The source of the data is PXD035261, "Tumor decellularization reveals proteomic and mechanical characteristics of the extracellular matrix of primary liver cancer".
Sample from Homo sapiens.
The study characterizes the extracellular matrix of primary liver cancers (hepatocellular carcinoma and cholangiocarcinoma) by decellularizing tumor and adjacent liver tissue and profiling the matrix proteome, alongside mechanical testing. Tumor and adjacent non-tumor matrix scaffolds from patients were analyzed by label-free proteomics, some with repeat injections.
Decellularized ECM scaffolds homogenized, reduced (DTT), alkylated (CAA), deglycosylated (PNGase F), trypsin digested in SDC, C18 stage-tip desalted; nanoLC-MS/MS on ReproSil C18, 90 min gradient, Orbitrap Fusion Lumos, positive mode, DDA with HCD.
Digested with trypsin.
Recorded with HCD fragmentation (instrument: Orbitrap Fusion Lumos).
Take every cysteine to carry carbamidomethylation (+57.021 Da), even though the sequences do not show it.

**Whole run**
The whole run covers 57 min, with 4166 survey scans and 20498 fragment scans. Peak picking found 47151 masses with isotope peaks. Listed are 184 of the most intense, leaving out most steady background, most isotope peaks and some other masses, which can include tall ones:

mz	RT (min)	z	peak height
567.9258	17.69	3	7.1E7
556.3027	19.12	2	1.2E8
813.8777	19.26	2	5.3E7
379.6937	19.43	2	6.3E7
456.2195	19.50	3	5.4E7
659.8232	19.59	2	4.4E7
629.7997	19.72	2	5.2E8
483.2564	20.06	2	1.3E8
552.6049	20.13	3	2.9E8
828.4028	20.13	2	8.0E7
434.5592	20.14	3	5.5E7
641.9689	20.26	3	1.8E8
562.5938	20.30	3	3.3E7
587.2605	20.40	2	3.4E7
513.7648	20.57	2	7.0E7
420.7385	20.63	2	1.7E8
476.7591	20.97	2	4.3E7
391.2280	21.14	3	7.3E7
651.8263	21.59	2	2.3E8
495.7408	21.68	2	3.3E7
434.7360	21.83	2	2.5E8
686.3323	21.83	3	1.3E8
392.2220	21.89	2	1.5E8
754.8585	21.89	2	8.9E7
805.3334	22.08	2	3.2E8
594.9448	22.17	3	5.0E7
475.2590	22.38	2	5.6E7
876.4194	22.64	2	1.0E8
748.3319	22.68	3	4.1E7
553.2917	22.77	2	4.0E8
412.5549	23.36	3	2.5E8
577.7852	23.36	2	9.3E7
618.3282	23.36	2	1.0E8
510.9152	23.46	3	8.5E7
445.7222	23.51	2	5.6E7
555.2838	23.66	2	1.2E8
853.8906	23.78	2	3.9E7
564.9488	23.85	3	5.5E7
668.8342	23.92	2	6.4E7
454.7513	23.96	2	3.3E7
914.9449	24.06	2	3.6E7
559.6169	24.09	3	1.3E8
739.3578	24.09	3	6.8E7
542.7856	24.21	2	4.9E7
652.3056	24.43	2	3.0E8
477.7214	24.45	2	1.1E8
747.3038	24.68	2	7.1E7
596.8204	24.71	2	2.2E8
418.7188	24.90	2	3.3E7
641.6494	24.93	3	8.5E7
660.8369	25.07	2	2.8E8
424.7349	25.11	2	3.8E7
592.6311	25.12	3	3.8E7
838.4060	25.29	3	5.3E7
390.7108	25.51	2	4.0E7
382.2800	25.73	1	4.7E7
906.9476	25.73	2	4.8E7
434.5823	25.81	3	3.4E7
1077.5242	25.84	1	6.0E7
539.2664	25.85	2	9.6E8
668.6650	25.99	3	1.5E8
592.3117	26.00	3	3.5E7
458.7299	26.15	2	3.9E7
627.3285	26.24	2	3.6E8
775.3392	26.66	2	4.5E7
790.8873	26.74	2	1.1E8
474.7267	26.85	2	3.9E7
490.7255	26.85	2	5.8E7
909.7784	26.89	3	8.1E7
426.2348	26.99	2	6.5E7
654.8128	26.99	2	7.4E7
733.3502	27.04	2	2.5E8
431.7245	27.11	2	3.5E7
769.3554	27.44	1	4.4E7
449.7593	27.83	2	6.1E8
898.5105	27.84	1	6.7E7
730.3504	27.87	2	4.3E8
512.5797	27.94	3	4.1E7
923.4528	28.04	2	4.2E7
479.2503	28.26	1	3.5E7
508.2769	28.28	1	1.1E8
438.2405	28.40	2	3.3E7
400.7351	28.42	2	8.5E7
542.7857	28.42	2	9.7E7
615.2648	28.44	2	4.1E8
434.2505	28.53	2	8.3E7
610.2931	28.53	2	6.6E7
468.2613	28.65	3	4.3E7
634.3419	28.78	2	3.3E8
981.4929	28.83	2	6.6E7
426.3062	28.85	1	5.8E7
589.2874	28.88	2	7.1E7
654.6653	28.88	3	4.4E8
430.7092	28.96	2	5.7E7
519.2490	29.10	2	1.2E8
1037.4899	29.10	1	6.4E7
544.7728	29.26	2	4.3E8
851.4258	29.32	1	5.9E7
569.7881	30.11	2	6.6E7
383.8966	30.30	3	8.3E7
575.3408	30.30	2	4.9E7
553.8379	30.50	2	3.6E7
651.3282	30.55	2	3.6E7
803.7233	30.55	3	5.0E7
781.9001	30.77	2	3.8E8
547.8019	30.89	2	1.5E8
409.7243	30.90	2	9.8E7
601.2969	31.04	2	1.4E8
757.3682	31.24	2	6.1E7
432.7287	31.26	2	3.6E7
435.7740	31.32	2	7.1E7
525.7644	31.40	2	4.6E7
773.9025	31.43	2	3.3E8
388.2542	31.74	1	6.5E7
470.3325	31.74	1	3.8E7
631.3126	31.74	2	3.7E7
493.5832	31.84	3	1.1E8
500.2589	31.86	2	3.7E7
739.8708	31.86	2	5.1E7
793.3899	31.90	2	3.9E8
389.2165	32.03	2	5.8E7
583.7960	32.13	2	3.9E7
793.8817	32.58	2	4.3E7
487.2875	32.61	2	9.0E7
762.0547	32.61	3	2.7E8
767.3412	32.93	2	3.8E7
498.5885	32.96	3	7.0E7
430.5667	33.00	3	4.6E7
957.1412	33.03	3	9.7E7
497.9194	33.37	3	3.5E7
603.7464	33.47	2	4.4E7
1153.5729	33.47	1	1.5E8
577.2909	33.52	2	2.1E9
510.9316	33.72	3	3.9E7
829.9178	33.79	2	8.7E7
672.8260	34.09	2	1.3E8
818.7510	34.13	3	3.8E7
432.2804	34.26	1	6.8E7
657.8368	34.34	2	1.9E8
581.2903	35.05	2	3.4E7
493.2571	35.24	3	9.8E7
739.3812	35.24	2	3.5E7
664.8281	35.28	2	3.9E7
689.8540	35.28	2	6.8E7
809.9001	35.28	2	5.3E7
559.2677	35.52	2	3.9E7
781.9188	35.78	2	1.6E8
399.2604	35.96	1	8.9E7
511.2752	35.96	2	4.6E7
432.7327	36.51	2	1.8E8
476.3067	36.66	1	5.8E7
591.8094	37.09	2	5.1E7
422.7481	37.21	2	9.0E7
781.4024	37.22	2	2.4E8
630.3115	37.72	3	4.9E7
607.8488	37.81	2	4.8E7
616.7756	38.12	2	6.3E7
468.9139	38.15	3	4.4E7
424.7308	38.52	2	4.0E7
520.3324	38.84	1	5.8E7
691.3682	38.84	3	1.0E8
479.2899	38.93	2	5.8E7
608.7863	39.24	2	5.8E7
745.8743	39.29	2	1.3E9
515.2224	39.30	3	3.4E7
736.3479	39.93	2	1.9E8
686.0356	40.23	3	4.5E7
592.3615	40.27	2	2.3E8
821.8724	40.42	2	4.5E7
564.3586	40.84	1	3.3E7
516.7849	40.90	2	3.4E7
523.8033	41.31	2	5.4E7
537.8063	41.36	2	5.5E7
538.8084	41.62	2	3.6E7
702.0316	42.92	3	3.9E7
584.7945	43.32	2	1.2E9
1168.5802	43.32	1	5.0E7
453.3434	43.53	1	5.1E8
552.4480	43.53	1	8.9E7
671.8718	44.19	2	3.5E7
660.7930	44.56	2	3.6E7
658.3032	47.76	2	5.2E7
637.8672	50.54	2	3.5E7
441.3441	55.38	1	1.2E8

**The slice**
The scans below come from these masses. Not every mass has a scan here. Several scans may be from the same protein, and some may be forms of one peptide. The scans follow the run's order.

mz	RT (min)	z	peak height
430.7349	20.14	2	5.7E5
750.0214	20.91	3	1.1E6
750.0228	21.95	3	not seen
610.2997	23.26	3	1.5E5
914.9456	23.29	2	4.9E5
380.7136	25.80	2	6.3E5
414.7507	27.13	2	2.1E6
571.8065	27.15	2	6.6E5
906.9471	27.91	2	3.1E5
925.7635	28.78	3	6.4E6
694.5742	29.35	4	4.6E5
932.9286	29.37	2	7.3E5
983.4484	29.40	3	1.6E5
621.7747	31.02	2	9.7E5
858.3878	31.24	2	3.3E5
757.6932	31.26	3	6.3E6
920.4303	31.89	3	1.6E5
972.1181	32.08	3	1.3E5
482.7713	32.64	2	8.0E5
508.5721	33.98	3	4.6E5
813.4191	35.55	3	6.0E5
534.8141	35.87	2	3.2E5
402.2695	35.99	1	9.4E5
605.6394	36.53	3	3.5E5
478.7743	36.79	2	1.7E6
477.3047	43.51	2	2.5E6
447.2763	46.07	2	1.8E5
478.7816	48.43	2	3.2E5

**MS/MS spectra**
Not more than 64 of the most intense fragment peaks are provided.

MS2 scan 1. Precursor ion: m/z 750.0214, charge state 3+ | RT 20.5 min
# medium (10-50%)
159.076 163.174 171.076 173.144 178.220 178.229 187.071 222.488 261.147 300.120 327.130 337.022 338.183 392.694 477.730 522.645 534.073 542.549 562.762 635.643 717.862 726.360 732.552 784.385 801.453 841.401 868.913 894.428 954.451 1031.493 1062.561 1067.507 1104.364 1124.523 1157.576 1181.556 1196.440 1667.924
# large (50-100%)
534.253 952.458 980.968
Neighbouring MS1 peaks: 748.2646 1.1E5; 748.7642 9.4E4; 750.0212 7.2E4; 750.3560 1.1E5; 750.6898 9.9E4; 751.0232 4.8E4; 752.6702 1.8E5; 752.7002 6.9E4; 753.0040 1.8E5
Best hit: GETGPAGRP(ox)GEVGP(ox)P(ox)GP(ox)P(ox)GPAGEK
Conf.: 0.20
Runners-up: GETGPAGRP(ox)GEVGP(ox)P(ox)GPP(ox)GP(ox)AGEK (0.20)
Source protein: Collagen alpha-1(I) chain (COL1A1, P02452), if the peptide is right
Peak identities under the best match: 159.08 is a2, 171.08 is internal P(ox)G, 187.07 is b2, 300.12 is internal P(ox)GE, 327.13 is b4-H2O, 392.69 is y8 2+, 477.73 is y10 2+, 534.25 is y11 2+, 562.76 is b12 2+, 726.36 is b8, 784.39 is y8, 841.40 is y9, 952.46 is y20 2+, 954.45 is y10, 980.97 is y21 2+, 1031.49 is y22 2+, 1067.51 is y11, 1124.52 is b12, 1181.56 is b13

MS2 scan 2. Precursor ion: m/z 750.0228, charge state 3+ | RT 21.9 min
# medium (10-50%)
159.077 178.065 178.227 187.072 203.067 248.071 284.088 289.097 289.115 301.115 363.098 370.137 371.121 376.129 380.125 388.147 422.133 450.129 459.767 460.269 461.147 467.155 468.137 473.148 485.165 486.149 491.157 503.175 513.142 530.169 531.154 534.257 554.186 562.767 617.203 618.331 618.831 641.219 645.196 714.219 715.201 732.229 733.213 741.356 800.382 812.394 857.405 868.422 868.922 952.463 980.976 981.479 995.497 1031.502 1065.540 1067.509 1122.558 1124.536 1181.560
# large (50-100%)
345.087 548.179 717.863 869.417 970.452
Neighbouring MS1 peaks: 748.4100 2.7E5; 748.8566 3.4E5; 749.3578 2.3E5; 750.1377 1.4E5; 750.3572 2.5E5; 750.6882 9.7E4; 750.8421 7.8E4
Best hit: GETGPAGRP(ox)GEVGPP(ox)GP(ox)P(ox)GP(ox)AGEK
Conf.: 0.35
Source protein: Collagen alpha-1(I) chain (COL1A1, P02452), if the peptide is right
Peak identities: 159.08 is a2, 187.07 is b2, 534.26 is y11 2+, 562.77 is b12 2+, 800.38 is y8, 857.41 is y9, 868.42 is y18 2+, 868.92 is y18 2+ isotope, 952.46 is y20 2+, 970.45 is y10, 980.98 is y21 2+, 981.48 is y21 2+ isotope, 1031.50 is y22 2+, 1067.51 is y11, 1124.54 is b12, 1181.56 is b13

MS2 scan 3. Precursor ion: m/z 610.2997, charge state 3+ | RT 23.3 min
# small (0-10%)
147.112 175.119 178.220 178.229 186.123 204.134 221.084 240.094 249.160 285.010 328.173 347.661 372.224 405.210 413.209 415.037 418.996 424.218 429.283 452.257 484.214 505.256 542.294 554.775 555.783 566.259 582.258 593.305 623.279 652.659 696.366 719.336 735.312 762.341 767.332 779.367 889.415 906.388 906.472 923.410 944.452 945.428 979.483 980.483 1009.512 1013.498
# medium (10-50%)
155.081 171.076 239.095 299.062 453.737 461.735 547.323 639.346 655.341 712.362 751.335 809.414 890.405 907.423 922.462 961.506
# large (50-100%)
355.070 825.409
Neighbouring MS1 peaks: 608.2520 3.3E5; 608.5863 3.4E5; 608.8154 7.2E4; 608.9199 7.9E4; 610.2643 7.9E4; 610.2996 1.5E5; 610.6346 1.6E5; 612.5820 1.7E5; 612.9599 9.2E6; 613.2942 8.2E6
Best hit: VGPP(ox)GPSGNAGPP(ox)GP(ox)P(ox)GPAGK
Conf.: 0.60
Source protein: Collagen alpha-1(I) chain (COL1A1, P02452), if the peptide is right
Peak identities: 147.11 is y1, 186.12 is y2-H2O, 204.13 is y2, 328.17 is y7 2+, 372.22 is y4, 413.21 is y9 2+, 424.22 is b5, 461.74 is y10 2+, 484.21 is internal PSGNAG, 542.29 is y6, 655.34 is y7, 712.36 is y8, 762.34 is b9-NH3, 779.37 is b9, 825.41 is y9, 889.42 is b11-H2O, 890.41 is b11-NH3, 907.42 is b11, 922.46 is y10, 979.48 is y11, 980.48 is y11 isotope

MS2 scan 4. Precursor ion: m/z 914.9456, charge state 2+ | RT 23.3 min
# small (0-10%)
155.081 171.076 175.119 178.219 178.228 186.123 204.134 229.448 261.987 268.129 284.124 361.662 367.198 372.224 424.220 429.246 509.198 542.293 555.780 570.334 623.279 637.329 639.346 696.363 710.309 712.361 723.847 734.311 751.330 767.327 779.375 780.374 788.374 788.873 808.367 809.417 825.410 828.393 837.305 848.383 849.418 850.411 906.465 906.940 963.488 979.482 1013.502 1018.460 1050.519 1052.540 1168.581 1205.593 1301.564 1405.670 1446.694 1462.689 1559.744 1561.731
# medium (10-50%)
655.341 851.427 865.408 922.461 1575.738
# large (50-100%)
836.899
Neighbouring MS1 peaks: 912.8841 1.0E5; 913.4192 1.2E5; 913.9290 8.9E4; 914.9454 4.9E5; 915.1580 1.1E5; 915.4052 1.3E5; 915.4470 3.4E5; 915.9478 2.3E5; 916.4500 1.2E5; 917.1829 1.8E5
Best hit: VGPP(ox)GPSGNAGPP(ox)GP(ox)P(ox)GPAGK
Conf.: 0.60
Runners-up: VGPP(ox)GPSGNAGP(ox)P(ox)GPP(ox)GPAGK (0.05)
Source protein: Collagen alpha-1(I) chain (COL1A1, P02452), if the peptide is right
Peak identities under the best match: 155.08 is internal GP, 171.08 is internal P(ox)G, 186.12 is y2-H2O, 204.13 is y2, 268.13 is internal GPP(ox), 284.12 is internal P(ox)GP(ox), 367.20 is b4, 372.22 is y4, 424.22 is b5, 429.25 is y5, 542.29 is y6, 655.34 is y7, 712.36 is y8, 779.38 is b9, 788.37 is y18 2+, 788.87 is y18 2+ isotope, 825.41 is y9, 828.39 is y19-NH3 2+, 836.90 is y19 2+, 850.41 is b10, 865.41 is y20 2+, 922.46 is y10, 979.48 is y11, 1050.52 is y12, 1405.67 is y16, 1462.69 is y17, 1575.74 is y18

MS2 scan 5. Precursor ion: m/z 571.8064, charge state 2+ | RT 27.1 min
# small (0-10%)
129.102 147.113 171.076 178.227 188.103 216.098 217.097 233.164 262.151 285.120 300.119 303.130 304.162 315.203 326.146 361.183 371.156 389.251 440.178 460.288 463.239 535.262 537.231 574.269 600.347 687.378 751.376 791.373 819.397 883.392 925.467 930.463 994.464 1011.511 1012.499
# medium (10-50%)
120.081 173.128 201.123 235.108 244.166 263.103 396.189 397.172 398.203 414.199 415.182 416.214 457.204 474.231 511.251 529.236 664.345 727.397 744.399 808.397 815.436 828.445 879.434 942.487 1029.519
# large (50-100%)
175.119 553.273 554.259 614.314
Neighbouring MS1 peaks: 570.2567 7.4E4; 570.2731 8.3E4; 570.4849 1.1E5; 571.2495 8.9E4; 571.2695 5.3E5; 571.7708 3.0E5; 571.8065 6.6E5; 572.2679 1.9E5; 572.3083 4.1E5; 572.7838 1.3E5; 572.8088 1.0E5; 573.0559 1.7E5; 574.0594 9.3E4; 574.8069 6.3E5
Best hit: ISNTLPSDAPK
Conf.: 0.99
Source protein: Cordon-bleu protein-like 1 (COBLL1, Q53SF7)
Peak identities: 129.10 is y1-H2O, 147.11 is y1, 173.13 is a2, 201.12 is b2, 244.17 is y2, 285.12 is internal SNT-H2O, 300.12 is internal PSD, 303.13 is internal SNT, 315.20 is y3, 371.16 is internal PSDA, 398.20 is b4-H2O, 416.21 is b4, 463.24 is y9-NH3 2+, 614.31 is y6, 727.40 is y7, 828.45 is y8, 925.47 is y9-NH3, 942.49 is y9, 1011.51 is y10-H2O, 1012.50 is y10-NH3, 1029.52 is y10

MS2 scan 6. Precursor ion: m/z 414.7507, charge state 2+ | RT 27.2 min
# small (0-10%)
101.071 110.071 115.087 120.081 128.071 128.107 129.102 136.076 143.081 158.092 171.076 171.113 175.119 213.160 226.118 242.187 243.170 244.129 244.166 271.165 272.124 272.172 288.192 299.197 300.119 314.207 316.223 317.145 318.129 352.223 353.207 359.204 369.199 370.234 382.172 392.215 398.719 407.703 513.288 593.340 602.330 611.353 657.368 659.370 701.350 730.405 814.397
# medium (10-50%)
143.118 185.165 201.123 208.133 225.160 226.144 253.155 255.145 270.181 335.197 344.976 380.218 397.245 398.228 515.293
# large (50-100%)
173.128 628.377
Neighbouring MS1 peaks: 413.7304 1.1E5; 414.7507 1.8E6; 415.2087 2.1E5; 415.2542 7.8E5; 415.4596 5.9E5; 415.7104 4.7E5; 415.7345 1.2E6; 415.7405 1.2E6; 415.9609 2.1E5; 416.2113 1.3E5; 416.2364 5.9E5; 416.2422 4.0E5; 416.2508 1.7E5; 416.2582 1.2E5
Best hit: TVLVGSPR
Conf.: 0.95
Source protein: Galactokinase (GALK1, P51570)
Peak identities: 158.09 is y1-NH3, 173.13 is a2, 175.12 is y1, 185.17 is internal VL-CO, 201.12 is b2, 213.16 is internal VL, 226.12 is internal VGS-H2O, 244.13 is internal VGS, 255.15 is y2-NH3, 270.18 is internal LVG, 272.17 is y2, 314.21 is b3, 359.20 is y3, 515.29 is y5, 611.35 is y6-NH3, 628.38 is y6

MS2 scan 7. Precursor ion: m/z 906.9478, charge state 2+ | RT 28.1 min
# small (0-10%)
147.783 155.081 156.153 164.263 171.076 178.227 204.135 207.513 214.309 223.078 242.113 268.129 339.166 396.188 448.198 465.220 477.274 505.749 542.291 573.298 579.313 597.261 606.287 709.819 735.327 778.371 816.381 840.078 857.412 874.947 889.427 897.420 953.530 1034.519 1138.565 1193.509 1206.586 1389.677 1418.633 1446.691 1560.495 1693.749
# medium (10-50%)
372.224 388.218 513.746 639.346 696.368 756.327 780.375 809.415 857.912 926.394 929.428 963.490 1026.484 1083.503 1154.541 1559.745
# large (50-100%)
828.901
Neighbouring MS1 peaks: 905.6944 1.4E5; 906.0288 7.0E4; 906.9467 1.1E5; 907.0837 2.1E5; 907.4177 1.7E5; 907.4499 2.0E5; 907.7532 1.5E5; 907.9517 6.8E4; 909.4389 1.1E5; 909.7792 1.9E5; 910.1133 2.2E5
Best hit: VGPP(ox)GPSGNAGPP(ox)GPP(ox)GPAGK
Conf.: 0.70
Source protein: Collagen alpha-1(I) chain (COL1A1, P02452), if the peptide is right
Peak identities: 155.08 is internal GP, 171.08 is internal P(ox)G, 204.14 is y2, 242.11 is internal GPS, 268.13 is internal GPP(ox), 339.17 is internal AGPP(ox), 372.22 is y4, 396.19 is internal P(ox)GPAG, 542.29 is y6, 639.35 is y7, 696.37 is y8, 780.38 is y18 2+, 809.42 is y9, 828.90 is y19 2+, 857.41 is y20 2+, 857.91 is y20 2+ isotope, 963.49 is y11, 1034.52 is y12, 1389.68 is y16, 1446.69 is y17, 1559.75 is y18

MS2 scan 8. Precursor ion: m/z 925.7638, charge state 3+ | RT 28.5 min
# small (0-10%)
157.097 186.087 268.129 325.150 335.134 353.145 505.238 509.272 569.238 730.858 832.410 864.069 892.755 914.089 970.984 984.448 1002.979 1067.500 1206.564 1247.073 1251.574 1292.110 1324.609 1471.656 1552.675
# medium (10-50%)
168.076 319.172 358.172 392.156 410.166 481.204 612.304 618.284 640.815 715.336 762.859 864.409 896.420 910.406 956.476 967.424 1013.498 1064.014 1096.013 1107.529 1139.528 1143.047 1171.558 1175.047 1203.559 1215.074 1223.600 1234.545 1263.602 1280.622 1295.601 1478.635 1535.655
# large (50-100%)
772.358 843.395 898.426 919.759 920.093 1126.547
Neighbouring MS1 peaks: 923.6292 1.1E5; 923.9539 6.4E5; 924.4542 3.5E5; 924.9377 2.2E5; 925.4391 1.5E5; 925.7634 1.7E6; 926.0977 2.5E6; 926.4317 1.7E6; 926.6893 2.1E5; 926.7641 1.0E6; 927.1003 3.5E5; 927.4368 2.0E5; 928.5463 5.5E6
Best hit: QGPSGASGERGPP(ox)GP(ox)MGPP(ox)GLAGPP(ox)GESGR
Conf.: 0.50
Runners-up: QGPSGASGERGPP(ox)GPM(ox)GPP(ox)GLAGPP(ox)GESGR (0.20)
Source protein: Collagen alpha-1(I) chain (COL1A1, P02452), if the peptide is right
Peak identities under the best match: 168.08 is b2-H2O, 186.09 is b2, 268.13 is internal GPP(ox), 319.17 is y3, 325.15 is internal GPP(ox)G, 353.15 is b4-NH3, 358.17 is y7 2+, 410.17 is b5-NH3, 481.20 is b6-NH3, 505.24 is y5, 509.27 is internal PP(ox)GLAG, 569.24 is internal PP(ox)GP(ox)MG, 612.30 is y13 2+, 618.28 is y6, 640.82 is y14 2+, 715.34 is y7, 762.86 is y16 2+, 772.36 is y8, 843.40 is y9, 864.07 is y28 3+, 864.41 is y28 3+ isotope, 896.42 is y19 2+, 910.41 is b20 2+, 919.76 is precursor-H2O 3+, 920.09 is precursor-NH3 3+, 956.48 is y10, 967.42 is b11-NH3, 984.45 is b11, 1002.98 is y21 2+, 1013.50 is y11, 1067.50 is y22 2+, 1096.01 is y23 2+, 1126.55 is y12, 1139.53 is y24 2+, 1175.05 is y25 2+, 1203.56 is y26 2+, 1206.56 is y13-NH3, 1223.60 is y13, 1234.55 is b14-NH3, 1247.07 is y27 2+, 1251.57 is b14, 1263.60 is y14-NH3, 1280.62 is y14, 1295.60 is y28 2+, 1478.64 is b16-NH3, 1535.66 is b17-NH3, 1552.68 is b17

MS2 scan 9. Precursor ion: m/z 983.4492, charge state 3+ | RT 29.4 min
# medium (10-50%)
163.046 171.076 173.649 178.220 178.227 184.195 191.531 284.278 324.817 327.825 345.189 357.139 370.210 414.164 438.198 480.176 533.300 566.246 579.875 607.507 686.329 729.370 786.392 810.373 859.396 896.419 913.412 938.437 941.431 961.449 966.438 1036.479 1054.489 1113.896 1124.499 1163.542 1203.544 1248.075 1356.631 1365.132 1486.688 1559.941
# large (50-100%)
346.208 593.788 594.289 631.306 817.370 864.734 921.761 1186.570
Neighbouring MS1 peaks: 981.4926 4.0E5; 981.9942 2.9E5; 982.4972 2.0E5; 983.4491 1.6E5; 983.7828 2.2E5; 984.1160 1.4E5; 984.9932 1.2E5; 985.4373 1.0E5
Best hit: GEP(ox)GPP(ox)GPAGFAGPP(ox)GADGQP(ox)GAKGEP(ox)GDAGAK
Conf.: 0.35
Source protein: Collagen alpha-1(I) chain (COL1A1, P02452), if the peptide is right
Peak identities: 346.21 is y4, 357.14 is b4, 370.21 is internal P(ox)GAK, 414.16 is internal DGQP(ox), 438.20 is internal P(ox)GPP(ox)G, 593.79 is y13 2+, 594.29 is y13 2+ isotope, 631.31 is y7, 686.33 is y15 2+, 817.37 is y9, 941.43 is y21 2+, 1124.50 is b13, 1186.57 is y13, 1203.54 is b14-H2O, 1248.08 is y28 2+, 1486.69 is y16

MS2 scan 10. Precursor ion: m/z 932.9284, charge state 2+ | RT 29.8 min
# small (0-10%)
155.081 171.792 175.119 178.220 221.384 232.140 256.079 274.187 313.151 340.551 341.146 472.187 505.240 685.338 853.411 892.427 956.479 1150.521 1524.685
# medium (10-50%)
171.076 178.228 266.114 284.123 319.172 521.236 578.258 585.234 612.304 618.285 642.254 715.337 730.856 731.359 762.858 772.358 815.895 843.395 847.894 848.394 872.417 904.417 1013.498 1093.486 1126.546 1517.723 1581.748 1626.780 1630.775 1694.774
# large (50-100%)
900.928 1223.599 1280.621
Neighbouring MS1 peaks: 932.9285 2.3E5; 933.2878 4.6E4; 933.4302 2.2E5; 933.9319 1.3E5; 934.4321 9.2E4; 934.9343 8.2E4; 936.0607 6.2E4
Best hit: GP(ox)P(ox)GPM(ox)GPP(ox)GLAGPP(ox)GESGR
Conf.: 0.45
Runners-up: GP(ox)P(ox)GP(ox)MGPP(ox)GLAGPP(ox)GESGR (0.30)
Source protein: Collagen alpha-1(I) chain (COL1A1, P02452), if the peptide is right
Peak identities under the best match: 155.08 is internal GP, 171.08 is b2, 175.12 is y1, 232.14 is y2, 266.11 is b3-H2O, 284.12 is b3, 313.15 is a4, 319.17 is y3, 341.15 is b4, 472.19 is internal P(ox)GPM(ox)G, 505.24 is y5, 521.24 is b6-CH4SO, 578.26 is b7-CH4SO, 585.23 is b6, 612.30 is y13 2+, 618.29 is y6, 642.25 is b7, 715.34 is y7, 730.86 is y16-CH4SO 2+, 731.36 is y16-CH4SO 2+ isotope, 762.86 is y16 2+, 772.36 is y8, 815.90 is y18-CH4SO 2+, 843.40 is y9, 847.89 is y18 2+, 848.39 is y18 2+ isotope, 872.42 is y19-CH4SO 2+, 900.93 is precursor-CH4SO 2+, 904.42 is y19 2+, 956.48 is y10, 1013.50 is y11, 1126.55 is y12, 1150.52 is b13, 1223.60 is y13, 1280.62 is y14, 1517.72 is y17-CH4SO, 1630.78 is y18-CH4SO, 1694.77 is y18

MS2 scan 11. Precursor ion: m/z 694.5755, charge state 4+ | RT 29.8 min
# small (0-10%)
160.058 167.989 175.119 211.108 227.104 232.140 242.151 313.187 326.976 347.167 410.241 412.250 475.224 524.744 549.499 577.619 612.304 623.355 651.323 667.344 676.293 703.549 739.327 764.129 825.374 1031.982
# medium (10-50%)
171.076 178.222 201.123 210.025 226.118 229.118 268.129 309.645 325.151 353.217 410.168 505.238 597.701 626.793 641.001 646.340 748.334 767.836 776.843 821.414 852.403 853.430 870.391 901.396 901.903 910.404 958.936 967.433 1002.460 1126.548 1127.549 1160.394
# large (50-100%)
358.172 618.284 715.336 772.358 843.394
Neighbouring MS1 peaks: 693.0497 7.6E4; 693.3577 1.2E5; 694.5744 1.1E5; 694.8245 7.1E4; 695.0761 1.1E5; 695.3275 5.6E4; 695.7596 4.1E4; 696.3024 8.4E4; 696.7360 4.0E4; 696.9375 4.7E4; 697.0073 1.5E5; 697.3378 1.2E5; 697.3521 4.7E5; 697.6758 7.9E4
Best hit: QGPSGASGERGPP(ox)GPM(ox)GPP(ox)GLAGPP(ox)GESGR
Conf.: 0.20
Runners-up: QGPSGASGERGPP(ox)GP(ox)MGPP(ox)GLAGPP(ox)GESGR (0.05); QGPSGASGERGP(ox)P(ox)GPMGPP(ox)GLAGPP(ox)GESGR (0.05)
Source protein: Collagen alpha-1(I) chain (COL1A1, P02452), if the peptide is right
Peak identities under the best match: 171.08 is internal P(ox)G, 175.12 is y1, 211.11 is internal PP(ox), 226.12 is internal AGP, 232.14 is y2, 242.15 is internal GLA, 268.13 is internal GPP(ox), 309.65 is y6 2+, 325.15 is internal GPP(ox)G, 358.17 is y7 2+, 410.17 is b5-NH3, 505.24 is y5, 612.30 is y13 2+, 618.28 is y6, 715.34 is y7, 739.33 is b16-H2O 2+, 748.33 is b16 2+, 767.84 is b17-H2O 2+, 772.36 is y8, 776.84 is b17 2+, 825.37 is b18 2+, 843.39 is y9, 901.40 is b20-H2O 2+, 901.90 is b20-H2O 2+ isotope, 910.40 is b20 2+, 1002.46 is b22 2+, 1126.55 is y12, 1127.55 is y12 isotope

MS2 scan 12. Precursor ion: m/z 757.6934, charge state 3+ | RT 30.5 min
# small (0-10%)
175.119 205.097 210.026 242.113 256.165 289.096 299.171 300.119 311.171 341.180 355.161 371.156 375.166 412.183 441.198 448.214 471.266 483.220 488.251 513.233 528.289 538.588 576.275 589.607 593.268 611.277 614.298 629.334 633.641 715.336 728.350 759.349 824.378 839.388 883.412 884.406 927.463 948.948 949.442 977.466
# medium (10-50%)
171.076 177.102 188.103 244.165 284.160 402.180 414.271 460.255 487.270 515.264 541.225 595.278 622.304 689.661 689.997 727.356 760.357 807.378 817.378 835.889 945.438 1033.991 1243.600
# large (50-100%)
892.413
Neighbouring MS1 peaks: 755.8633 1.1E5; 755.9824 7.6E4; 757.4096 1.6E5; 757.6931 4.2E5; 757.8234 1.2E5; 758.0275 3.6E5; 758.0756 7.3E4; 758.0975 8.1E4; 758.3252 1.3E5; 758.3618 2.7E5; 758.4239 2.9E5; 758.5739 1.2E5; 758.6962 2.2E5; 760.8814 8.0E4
Best hit: GFP(ox)GLP(ox)GPSGEP(ox)GKQGPSGASGER
Conf.: 0.75
Source protein: Collagen alpha-1(I) chain (COL1A1, P02452), if the peptide is right
Peak identities: 171.08 is internal P(ox)G, 175.12 is y1, 177.10 is a2, 205.10 is b2, 242.11 is internal GPS, 284.16 is internal P(ox)GL, 299.17 is internal P(ox)GK, 300.12 is internal GEP(ox), 341.18 is internal GLP(ox)G, 355.16 is internal P(ox)GPS, 371.16 is internal PSGE, 375.17 is b4, 412.18 is internal P(ox)GPSG, 448.21 is y4, 460.26 is a5, 488.25 is b5, 541.23 is internal P(ox)GPSGE, 576.28 is y6, 622.30 is y13 2+, 689.66 is y22 3+, 690.00 is y22 3+ isotope, 715.34 is y15 2+, 760.36 is y8, 807.38 is y17 2+, 817.38 is y9, 835.89 is y18 2+, 839.39 is b18-H2O 2+, 883.41 is y19-H2O 2+, 892.41 is y19 2+, 945.44 is y10, 948.95 is y20 2+, 949.44 is y20 2+ isotope, 977.47 is y21 2+, 1033.99 is y22 2+, 1243.60 is y13

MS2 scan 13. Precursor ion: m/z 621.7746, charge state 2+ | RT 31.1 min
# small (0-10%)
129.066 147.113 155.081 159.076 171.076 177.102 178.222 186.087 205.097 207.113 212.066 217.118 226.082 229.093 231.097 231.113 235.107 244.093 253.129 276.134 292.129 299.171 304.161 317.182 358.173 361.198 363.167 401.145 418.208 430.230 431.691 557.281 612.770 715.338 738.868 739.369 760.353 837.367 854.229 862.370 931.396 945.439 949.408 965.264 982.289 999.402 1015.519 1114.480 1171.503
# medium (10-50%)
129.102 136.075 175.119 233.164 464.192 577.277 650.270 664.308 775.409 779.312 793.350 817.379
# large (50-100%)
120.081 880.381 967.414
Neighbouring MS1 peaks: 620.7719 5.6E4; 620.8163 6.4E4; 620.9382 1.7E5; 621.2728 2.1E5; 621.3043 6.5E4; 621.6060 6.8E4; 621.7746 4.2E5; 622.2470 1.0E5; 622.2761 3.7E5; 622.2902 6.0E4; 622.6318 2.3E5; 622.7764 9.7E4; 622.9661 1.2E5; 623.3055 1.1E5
Best hit: AGFSSESLCER
Conf.: 0.99
Source protein: Acetyl-coenzyme A synthetase, cytoplasmic (ACSS2, Q9NR19)
Peak identities: 120.08 is imm. F, 129.07 is b2, 175.12 is y1, 177.10 is internal GF-CO, 205.10 is internal GF, 207.11 is internal FS-CO, 235.11 is internal FS, 276.13 is b3, 292.13 is internal GFS, 304.16 is y2, 363.17 is b4, 431.69 is y7-H2O 2+, 464.19 is y3, 577.28 is y4, 612.77 is precursor-H2O 2+, 664.31 is y5, 793.35 is y6, 862.37 is y7-H2O, 880.38 is y7, 949.41 is y8-H2O, 967.41 is y8, 1114.48 is y9, 1171.50 is y10

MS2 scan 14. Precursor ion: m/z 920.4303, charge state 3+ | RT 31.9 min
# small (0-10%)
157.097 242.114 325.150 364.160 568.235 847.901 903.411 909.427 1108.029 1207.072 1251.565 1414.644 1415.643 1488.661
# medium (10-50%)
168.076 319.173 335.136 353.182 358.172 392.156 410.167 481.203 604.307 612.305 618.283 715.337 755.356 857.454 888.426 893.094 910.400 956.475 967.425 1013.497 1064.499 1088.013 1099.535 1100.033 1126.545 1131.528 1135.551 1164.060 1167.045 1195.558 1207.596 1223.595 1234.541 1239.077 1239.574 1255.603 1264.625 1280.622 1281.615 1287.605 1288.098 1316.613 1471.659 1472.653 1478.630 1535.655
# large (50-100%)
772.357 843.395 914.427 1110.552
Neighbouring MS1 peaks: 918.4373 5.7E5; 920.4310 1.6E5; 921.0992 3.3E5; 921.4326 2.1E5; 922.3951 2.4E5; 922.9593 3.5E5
Best hit: QGPSGASGERGPP(ox)GPMGPP(ox)GLAGPP(ox)GESGR
Conf.: 0.35
Runners-up: QGPSGASGERGPP(ox)GP(ox)MGPPGLAGPP(ox)GESGR (0.15); QGPSGASGERGPP(ox)GPM(ox)GPPGLAGPP(ox)GESGR (0.15)
Source protein: Collagen alpha-1(I) chain (COL1A1, P02452), if the peptide is right
Peak identities under the best match: 168.08 is b2-H2O, 242.11 is internal GPS, 319.17 is y3, 325.15 is internal GPP(ox)G, 358.17 is y7 2+, 410.17 is b5-NH3, 481.20 is b6-NH3, 568.24 is b7-NH3, 612.31 is y13 2+, 618.28 is y6, 715.34 is y7, 772.36 is y8, 843.40 is y9, 888.43 is y19 2+, 909.43 is b10-H2O, 910.40 is b10-NH3, 914.43 is precursor-H2O 3+, 956.48 is y10, 967.43 is b11-NH3, 1013.50 is y11, 1088.01 is y23 2+, 1126.55 is y12, 1131.53 is y24 2+, 1167.05 is y25 2+, 1195.56 is y26 2+, 1223.60 is y13, 1234.54 is b14-NH3, 1239.08 is y27 2+, 1239.57 is y27 2+ isotope, 1251.57 is b14, 1280.62 is y14, 1281.62 is y14 isotope, 1287.61 is y28 2+, 1288.10 is y28 2+ isotope

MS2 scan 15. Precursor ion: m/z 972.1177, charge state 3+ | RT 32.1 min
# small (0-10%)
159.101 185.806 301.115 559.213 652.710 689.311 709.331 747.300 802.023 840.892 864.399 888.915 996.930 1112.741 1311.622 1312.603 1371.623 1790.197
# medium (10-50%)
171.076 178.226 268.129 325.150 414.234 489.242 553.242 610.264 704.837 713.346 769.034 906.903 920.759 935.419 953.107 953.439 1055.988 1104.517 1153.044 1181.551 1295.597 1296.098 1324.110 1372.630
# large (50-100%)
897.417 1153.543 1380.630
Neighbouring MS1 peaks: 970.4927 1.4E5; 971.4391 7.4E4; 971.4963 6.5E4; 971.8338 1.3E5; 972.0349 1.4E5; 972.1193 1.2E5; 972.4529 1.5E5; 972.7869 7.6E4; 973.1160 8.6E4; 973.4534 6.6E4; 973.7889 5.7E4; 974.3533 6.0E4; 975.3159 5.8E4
Best hit: GP(ox)PGPMGPPGLAGPP(ox)GESGREGAP(ox)GAEGSP(ox)GR
Conf.: 0.30
Runners-up: GPP(ox)GPMGPPGLAGP(ox)P(ox)GESGREGAPGAEGSP(ox)GR (0.05)
Source protein: Collagen alpha-1(I) chain (COL1A1, P02452), if the peptide is right
Peak identities under the best match: 171.08 is b2, 268.13 is b3, 325.15 is b4, 489.24 is y5, 553.24 is b6, 610.26 is b7, 906.90 is y19 2+, 935.42 is y20 2+, 953.11 is y31 3+, 953.44 is y31 3+ isotope, 1055.99 is y23 2+, 1104.52 is y24 2+, 1153.04 is y25 2+, 1153.54 is y25 2+ isotope, 1181.55 is y26 2+, 1295.60 is y28 2+, 1296.10 is y28 2+ isotope, 1324.11 is y29 2+, 1372.63 is y30 2+

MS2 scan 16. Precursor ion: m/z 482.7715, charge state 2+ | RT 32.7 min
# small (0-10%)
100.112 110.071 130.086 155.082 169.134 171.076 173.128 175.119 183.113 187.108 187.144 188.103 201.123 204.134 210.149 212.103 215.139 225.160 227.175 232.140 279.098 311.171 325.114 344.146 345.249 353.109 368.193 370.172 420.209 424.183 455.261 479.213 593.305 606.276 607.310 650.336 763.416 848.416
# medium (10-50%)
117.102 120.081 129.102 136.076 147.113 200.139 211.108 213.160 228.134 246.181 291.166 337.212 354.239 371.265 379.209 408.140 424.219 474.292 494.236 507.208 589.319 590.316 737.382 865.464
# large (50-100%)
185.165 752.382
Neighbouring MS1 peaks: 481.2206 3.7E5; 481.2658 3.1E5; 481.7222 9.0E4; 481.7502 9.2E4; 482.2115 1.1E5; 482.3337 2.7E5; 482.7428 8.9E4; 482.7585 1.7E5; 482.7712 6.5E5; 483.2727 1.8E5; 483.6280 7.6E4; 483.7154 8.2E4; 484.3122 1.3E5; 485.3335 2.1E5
Best hit: VIYDEVVK
Conf.: 0.99
Source protein: Tricarboxylate transport protein, mitochondrial (SLC25A1, P53007)
Peak identities: 129.10 is y1-H2O, 130.09 is y1-NH3, 136.08 is imm. Y, 147.11 is y1, 185.17 is a2, 213.16 is b2, 246.18 is y2, 344.15 is internal DEV, 345.25 is y3, 408.14 is internal YDE, 474.29 is y4, 507.21 is internal YDEV, 589.32 is y5, 752.38 is y6, 865.46 is y7

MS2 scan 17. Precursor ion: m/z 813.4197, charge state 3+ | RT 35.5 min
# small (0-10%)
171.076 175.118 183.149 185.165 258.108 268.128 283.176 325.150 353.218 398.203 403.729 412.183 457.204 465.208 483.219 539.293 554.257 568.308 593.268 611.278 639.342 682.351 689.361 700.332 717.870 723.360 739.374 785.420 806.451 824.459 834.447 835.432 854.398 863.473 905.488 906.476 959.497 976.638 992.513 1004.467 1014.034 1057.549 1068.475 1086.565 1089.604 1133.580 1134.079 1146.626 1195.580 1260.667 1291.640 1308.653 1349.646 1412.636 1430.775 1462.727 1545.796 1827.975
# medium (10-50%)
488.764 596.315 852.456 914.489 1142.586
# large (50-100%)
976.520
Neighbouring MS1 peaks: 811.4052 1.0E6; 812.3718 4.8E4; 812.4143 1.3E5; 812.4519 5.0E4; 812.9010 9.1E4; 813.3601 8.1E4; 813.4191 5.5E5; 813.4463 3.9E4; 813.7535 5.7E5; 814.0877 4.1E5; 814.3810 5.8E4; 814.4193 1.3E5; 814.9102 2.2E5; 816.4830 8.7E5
Best hit: GPP(ox)GSAGAPGKDGLNGLP(ox)GPIGPP(ox)GPR
Conf.: 0.65
Source protein: Collagen alpha-1(I) chain (COL1A1, P02452), if the peptide is right
Peak identities: 171.08 is internal P(ox)G, 175.12 is y1, 258.11 is internal P(ox)GS, 268.13 is b3, 283.18 is internal PGK, 325.15 is b4, 398.20 is internal PGKD, 403.73 is y8 2+, 412.18 is b5, 457.20 is internal P(ox)GSAGA, 465.21 is b6-H2O, 483.22 is b6, 488.76 is y10 2+, 539.29 is y5, 568.31 is internal PGKDGL, 593.27 is b8-H2O, 596.32 is y6, 611.28 is b8, 723.36 is b17-NH3 2+, 806.45 is y8, 863.47 is y9, 905.49 is y19-H2O 2+, 914.49 is y19 2+, 959.50 is y10-NH3, 976.52 is y10, 1014.03 is y22 2+, 1057.55 is y23 2+, 1089.60 is y11, 1133.58 is y25-H2O 2+, 1134.08 is y25-NH3 2+, 1142.59 is y25 2+, 1146.63 is y12, 1260.67 is y13, 1349.65 is b16, 1430.78 is y15, 1462.73 is b17, 1545.80 is y16, 1827.98 is y19

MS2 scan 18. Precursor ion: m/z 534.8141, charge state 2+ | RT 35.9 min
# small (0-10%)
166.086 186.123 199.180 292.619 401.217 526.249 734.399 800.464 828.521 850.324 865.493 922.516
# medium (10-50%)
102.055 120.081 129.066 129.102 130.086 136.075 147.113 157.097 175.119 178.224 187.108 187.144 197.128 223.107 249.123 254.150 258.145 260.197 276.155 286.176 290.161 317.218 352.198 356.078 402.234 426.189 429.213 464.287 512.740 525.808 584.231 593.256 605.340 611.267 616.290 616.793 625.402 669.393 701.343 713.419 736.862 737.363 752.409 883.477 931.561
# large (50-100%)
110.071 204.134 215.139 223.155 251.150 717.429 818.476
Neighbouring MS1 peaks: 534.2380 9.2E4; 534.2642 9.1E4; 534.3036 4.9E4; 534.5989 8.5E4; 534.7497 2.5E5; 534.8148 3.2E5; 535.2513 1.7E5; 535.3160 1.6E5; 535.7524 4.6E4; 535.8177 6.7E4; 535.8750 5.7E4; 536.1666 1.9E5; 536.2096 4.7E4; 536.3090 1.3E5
Best hit: no confident match

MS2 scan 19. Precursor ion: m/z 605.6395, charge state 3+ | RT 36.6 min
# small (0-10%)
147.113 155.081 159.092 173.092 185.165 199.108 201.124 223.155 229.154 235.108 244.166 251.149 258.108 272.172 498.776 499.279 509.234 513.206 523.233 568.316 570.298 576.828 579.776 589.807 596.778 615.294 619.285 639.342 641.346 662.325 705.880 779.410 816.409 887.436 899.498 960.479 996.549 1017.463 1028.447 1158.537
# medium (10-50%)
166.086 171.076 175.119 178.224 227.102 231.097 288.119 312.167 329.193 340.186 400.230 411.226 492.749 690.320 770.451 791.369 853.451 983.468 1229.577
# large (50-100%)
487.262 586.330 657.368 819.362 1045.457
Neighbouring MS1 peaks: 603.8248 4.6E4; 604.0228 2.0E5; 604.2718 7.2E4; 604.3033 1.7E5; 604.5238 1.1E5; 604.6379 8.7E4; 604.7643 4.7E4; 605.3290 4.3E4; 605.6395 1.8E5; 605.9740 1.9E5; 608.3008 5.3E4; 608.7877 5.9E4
Best hit: REEFGAEPELAVSAPGR
Conf.: 0.99
Source protein: Galactokinase (GALK1, P51570)
Peak identities: 155.08 is internal PG, 175.12 is y1, 199.11 is internal EP-CO, 227.10 is internal EP, 258.11 is internal GAE, 312.17 is y3-NH3, 329.19 is y3, 340.19 is internal PEL, 400.23 is y4, 411.23 is internal PELA, 487.26 is y5, 498.78 is y10 2+, 499.28 is y10 2+ isotope, 523.23 is b9 2+, 568.32 is y6-H2O, 579.78 is b10 2+, 586.33 is y6, 589.81 is y12-H2O 2+, 615.29 is b11 2+, 619.29 is b5, 657.37 is y7, 662.33 is a6, 690.32 is b6, 770.45 is y8, 791.37 is a7, 819.36 is b7, 899.50 is y9, 996.55 is y10, 1017.46 is a9, 1045.46 is b9, 1158.54 is b10, 1229.58 is b11

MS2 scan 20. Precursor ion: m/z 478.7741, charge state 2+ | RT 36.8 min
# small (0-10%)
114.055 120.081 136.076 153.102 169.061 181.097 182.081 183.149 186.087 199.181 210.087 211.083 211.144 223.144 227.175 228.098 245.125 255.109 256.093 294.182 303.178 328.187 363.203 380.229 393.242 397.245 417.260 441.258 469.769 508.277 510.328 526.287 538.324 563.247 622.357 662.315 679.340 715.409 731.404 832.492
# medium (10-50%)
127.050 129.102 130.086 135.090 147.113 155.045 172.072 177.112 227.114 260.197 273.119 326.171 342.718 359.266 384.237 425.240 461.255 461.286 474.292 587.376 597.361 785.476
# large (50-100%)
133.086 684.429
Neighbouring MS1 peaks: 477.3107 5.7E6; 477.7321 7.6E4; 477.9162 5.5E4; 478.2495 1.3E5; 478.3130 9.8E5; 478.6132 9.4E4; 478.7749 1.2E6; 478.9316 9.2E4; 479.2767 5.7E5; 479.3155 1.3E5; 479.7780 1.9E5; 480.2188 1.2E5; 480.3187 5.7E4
Best hit: GNTPLDVIK
Conf.: 0.99
Source protein: Tricarboxylate transport protein, mitochondrial (SLC25A1, P53007)
Peak identities: 129.10 is y1-H2O, 130.09 is y1-NH3, 147.11 is y1, 155.05 is b2-NH3, 172.07 is b2, 183.15 is internal PL-CO, 211.14 is internal PL, 245.13 is a3, 255.11 is b3-H2O, 256.09 is b3-NH3, 260.20 is y2, 273.12 is b3, 326.17 is internal PLD, 328.19 is internal LDV, 342.72 is y6 2+, 359.27 is y3, 384.24 is y7-H2O 2+, 393.24 is y7 2+, 425.24 is internal PLDV, 441.26 is y8-H2O 2+, 469.77 is precursor-H2O 2+, 474.29 is y4, 538.32 is internal PLDVI, 587.38 is y5, 679.34 is b7-H2O, 684.43 is y6, 785.48 is y7

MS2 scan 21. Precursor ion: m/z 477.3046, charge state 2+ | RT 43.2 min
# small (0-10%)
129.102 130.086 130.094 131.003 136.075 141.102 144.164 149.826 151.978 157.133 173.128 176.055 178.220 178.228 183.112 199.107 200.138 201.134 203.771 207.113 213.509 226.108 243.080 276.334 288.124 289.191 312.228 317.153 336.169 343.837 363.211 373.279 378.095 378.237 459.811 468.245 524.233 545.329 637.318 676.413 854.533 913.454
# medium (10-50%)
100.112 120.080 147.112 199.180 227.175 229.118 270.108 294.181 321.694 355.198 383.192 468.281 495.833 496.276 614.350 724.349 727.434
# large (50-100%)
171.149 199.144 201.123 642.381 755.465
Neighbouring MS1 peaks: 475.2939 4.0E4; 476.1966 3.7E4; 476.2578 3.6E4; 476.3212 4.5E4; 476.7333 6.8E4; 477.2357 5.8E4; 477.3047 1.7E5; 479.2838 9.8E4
Best hit: VVLPGDIIK
Conf.: 0.99
Source protein: Cordon-bleu protein-like 1 (COBLL1, Q53SF7)
Peak identities: 129.10 is y1-H2O, 130.09 is y1-NH3, 147.11 is y1, 171.15 is a2, 199.14 is b2, 199.18 is internal II-CO, 201.12 is internal DI-CO, 227.18 is internal II, 229.12 is internal DI, 270.11 is internal PGD, 312.23 is b3, 321.69 is y6 2+, 373.28 is y3, 378.24 is y7 2+, 383.19 is internal LPGD, 496.28 is internal PGDII, 545.33 is y5, 642.38 is y6, 755.47 is y7, 854.53 is y8

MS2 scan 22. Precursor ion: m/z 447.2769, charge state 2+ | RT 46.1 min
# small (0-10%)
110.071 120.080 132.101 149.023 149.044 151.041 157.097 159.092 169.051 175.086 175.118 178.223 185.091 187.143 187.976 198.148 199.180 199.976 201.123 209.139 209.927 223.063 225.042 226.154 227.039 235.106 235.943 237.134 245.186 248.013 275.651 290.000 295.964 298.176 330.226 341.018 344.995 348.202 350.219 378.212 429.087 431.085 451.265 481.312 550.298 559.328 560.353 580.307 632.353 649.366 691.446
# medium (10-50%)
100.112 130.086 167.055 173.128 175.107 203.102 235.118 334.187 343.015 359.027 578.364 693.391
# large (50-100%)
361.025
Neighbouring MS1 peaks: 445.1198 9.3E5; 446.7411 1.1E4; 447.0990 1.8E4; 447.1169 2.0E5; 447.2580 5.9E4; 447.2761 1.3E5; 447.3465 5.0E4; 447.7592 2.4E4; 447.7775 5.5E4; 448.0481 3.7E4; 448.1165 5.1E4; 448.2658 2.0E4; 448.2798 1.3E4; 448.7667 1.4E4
Best hit: TTIPHVLL
Conf.: 0.99
Source protein: Brefeldin A-inhibited guanine nucleotide-exchange protein 2 (ARFGEF2, Q9Y6D5)
Peak identities: 110.07 is imm. H, 132.10 is y1, 175.11 is a2, 185.09 is b2-H2O, 203.10 is b2, 245.19 is y2, 275.65 is b5 2+, 298.18 is b3-H2O, 481.31 is y4, 550.30 is b5, 578.36 is y5, 649.37 is b6, 691.45 is y6

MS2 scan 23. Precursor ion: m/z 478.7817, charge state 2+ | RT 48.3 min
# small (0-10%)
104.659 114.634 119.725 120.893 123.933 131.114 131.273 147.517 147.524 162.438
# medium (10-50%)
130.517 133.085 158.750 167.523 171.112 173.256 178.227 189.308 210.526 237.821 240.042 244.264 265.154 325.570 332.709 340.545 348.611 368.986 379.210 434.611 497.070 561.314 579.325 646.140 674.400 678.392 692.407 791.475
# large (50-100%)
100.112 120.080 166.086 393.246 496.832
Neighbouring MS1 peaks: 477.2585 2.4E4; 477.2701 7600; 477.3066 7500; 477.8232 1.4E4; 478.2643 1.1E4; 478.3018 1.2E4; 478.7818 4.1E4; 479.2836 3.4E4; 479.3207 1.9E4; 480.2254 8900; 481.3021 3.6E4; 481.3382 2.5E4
Best hit: IGALHSIVF
Conf.: 0.95
Source protein: Acetyl-coenzyme A synthetase, cytoplasmic (ACSS2, Q9NR19)
Peak identities: 120.08 is imm. F, 166.09 is y1, 171.11 is b2, 265.15 is y2, 379.21 is internal GALH, 561.31 is b6-H2O, 579.33 is b6, 674.40 is b7-H2O, 692.41 is b7, 791.48 is b8

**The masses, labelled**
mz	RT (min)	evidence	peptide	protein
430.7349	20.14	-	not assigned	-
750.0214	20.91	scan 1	GETGPAGRP(ox)GEVGP(ox)P(ox)GP(ox)P(ox)GPAGEK (only a guess)	COL1A1, if the peptide is right
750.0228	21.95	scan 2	GETGPAGRP(ox)GEVGPP(ox)GP(ox)P(ox)GP(ox)AGEK (only a guess)	COL1A1, if the peptide is right
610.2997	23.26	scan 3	VGPP(ox)GPSGNAGPP(ox)GP(ox)P(ox)GPAGK (uncertain)	COL1A1, if the peptide is right
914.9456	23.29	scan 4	VGPP(ox)GPSGNAGPP(ox)GP(ox)P(ox)GPAGK (uncertain)	COL1A1, if the peptide is right
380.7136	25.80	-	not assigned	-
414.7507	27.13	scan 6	TVLVGSPR	GALK1
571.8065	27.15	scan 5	ISNTLPSDAPK	COBLL1
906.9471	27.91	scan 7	VGPP(ox)GPSGNAGPP(ox)GPP(ox)GPAGK (uncertain)	COL1A1, if the peptide is right
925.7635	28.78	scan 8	QGPSGASGERGPP(ox)GP(ox)MGPP(ox)GLAGPP(ox)GESGR (uncertain)	COL1A1, if the peptide is right
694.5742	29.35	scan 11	QGPSGASGERGPP(ox)GPM(ox)GPP(ox)GLAGPP(ox)GESGR (only a guess)	COL1A1, if the peptide is right
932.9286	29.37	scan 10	GP(ox)P(ox)GPM(ox)GPP(ox)GLAGPP(ox)GESGR (only a guess)	COL1A1, if the peptide is right
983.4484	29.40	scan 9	GEP(ox)GPP(ox)GPAGFAGPP(ox)GADGQP(ox)GAKGEP(ox)GDAGAK (only a guess)	COL1A1, if the peptide is right
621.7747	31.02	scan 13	AGFSSESLCER	ACSS2
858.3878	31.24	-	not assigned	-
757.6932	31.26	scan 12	GFP(ox)GLP(ox)GPSGEP(ox)GKQGPSGASGER (uncertain)	COL1A1, if the peptide is right
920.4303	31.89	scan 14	QGPSGASGERGPP(ox)GPMGPP(ox)GLAGPP(ox)GESGR (only a guess)	COL1A1, if the peptide is right
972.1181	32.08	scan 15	GP(ox)PGPMGPPGLAGPP(ox)GESGREGAP(ox)GAEGSP(ox)GR (only a guess)	COL1A1, if the peptide is right
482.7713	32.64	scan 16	VIYDEVVK	SLC25A1
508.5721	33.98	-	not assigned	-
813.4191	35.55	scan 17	GPP(ox)GSAGAPGKDGLNGLP(ox)GPIGPP(ox)GPR (uncertain)	COL1A1, if the peptide is right
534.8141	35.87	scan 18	not assigned	-
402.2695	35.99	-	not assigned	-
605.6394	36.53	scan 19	REEFGAEPELAVSAPGR	GALK1
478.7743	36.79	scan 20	GNTPLDVIK	SLC25A1
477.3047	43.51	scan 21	VVLPGDIIK	COBLL1
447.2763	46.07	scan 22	TTIPHVLL	ARFGEF2
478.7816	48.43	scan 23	IGALHSIVF	ACSS2

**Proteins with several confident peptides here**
- Scans 5 and 21: 2 peptides of Cordon-bleu protein-like 1 (COBLL1, Q53SF7). These scans cover residues 62-70 and 281-291 of its 1128 residues.
- Scans 6 and 19: 2 peptides of Galactokinase (GALK1, P51570). These scans cover residues 21-37 and 61-68 of its 392 residues.
- Scans 13 and 23: 2 peptides of Acetyl-coenzyme A synthetase, cytoplasmic (ACSS2, Q9NR19). These scans cover residues 183-202 of its 701 residues.
- Scans 16 and 20: 2 peptides of Tricarboxylate transport protein, mitochondrial (SLC25A1, P53007). These scans cover residues 237-245 and 295-302 of its 311 residues.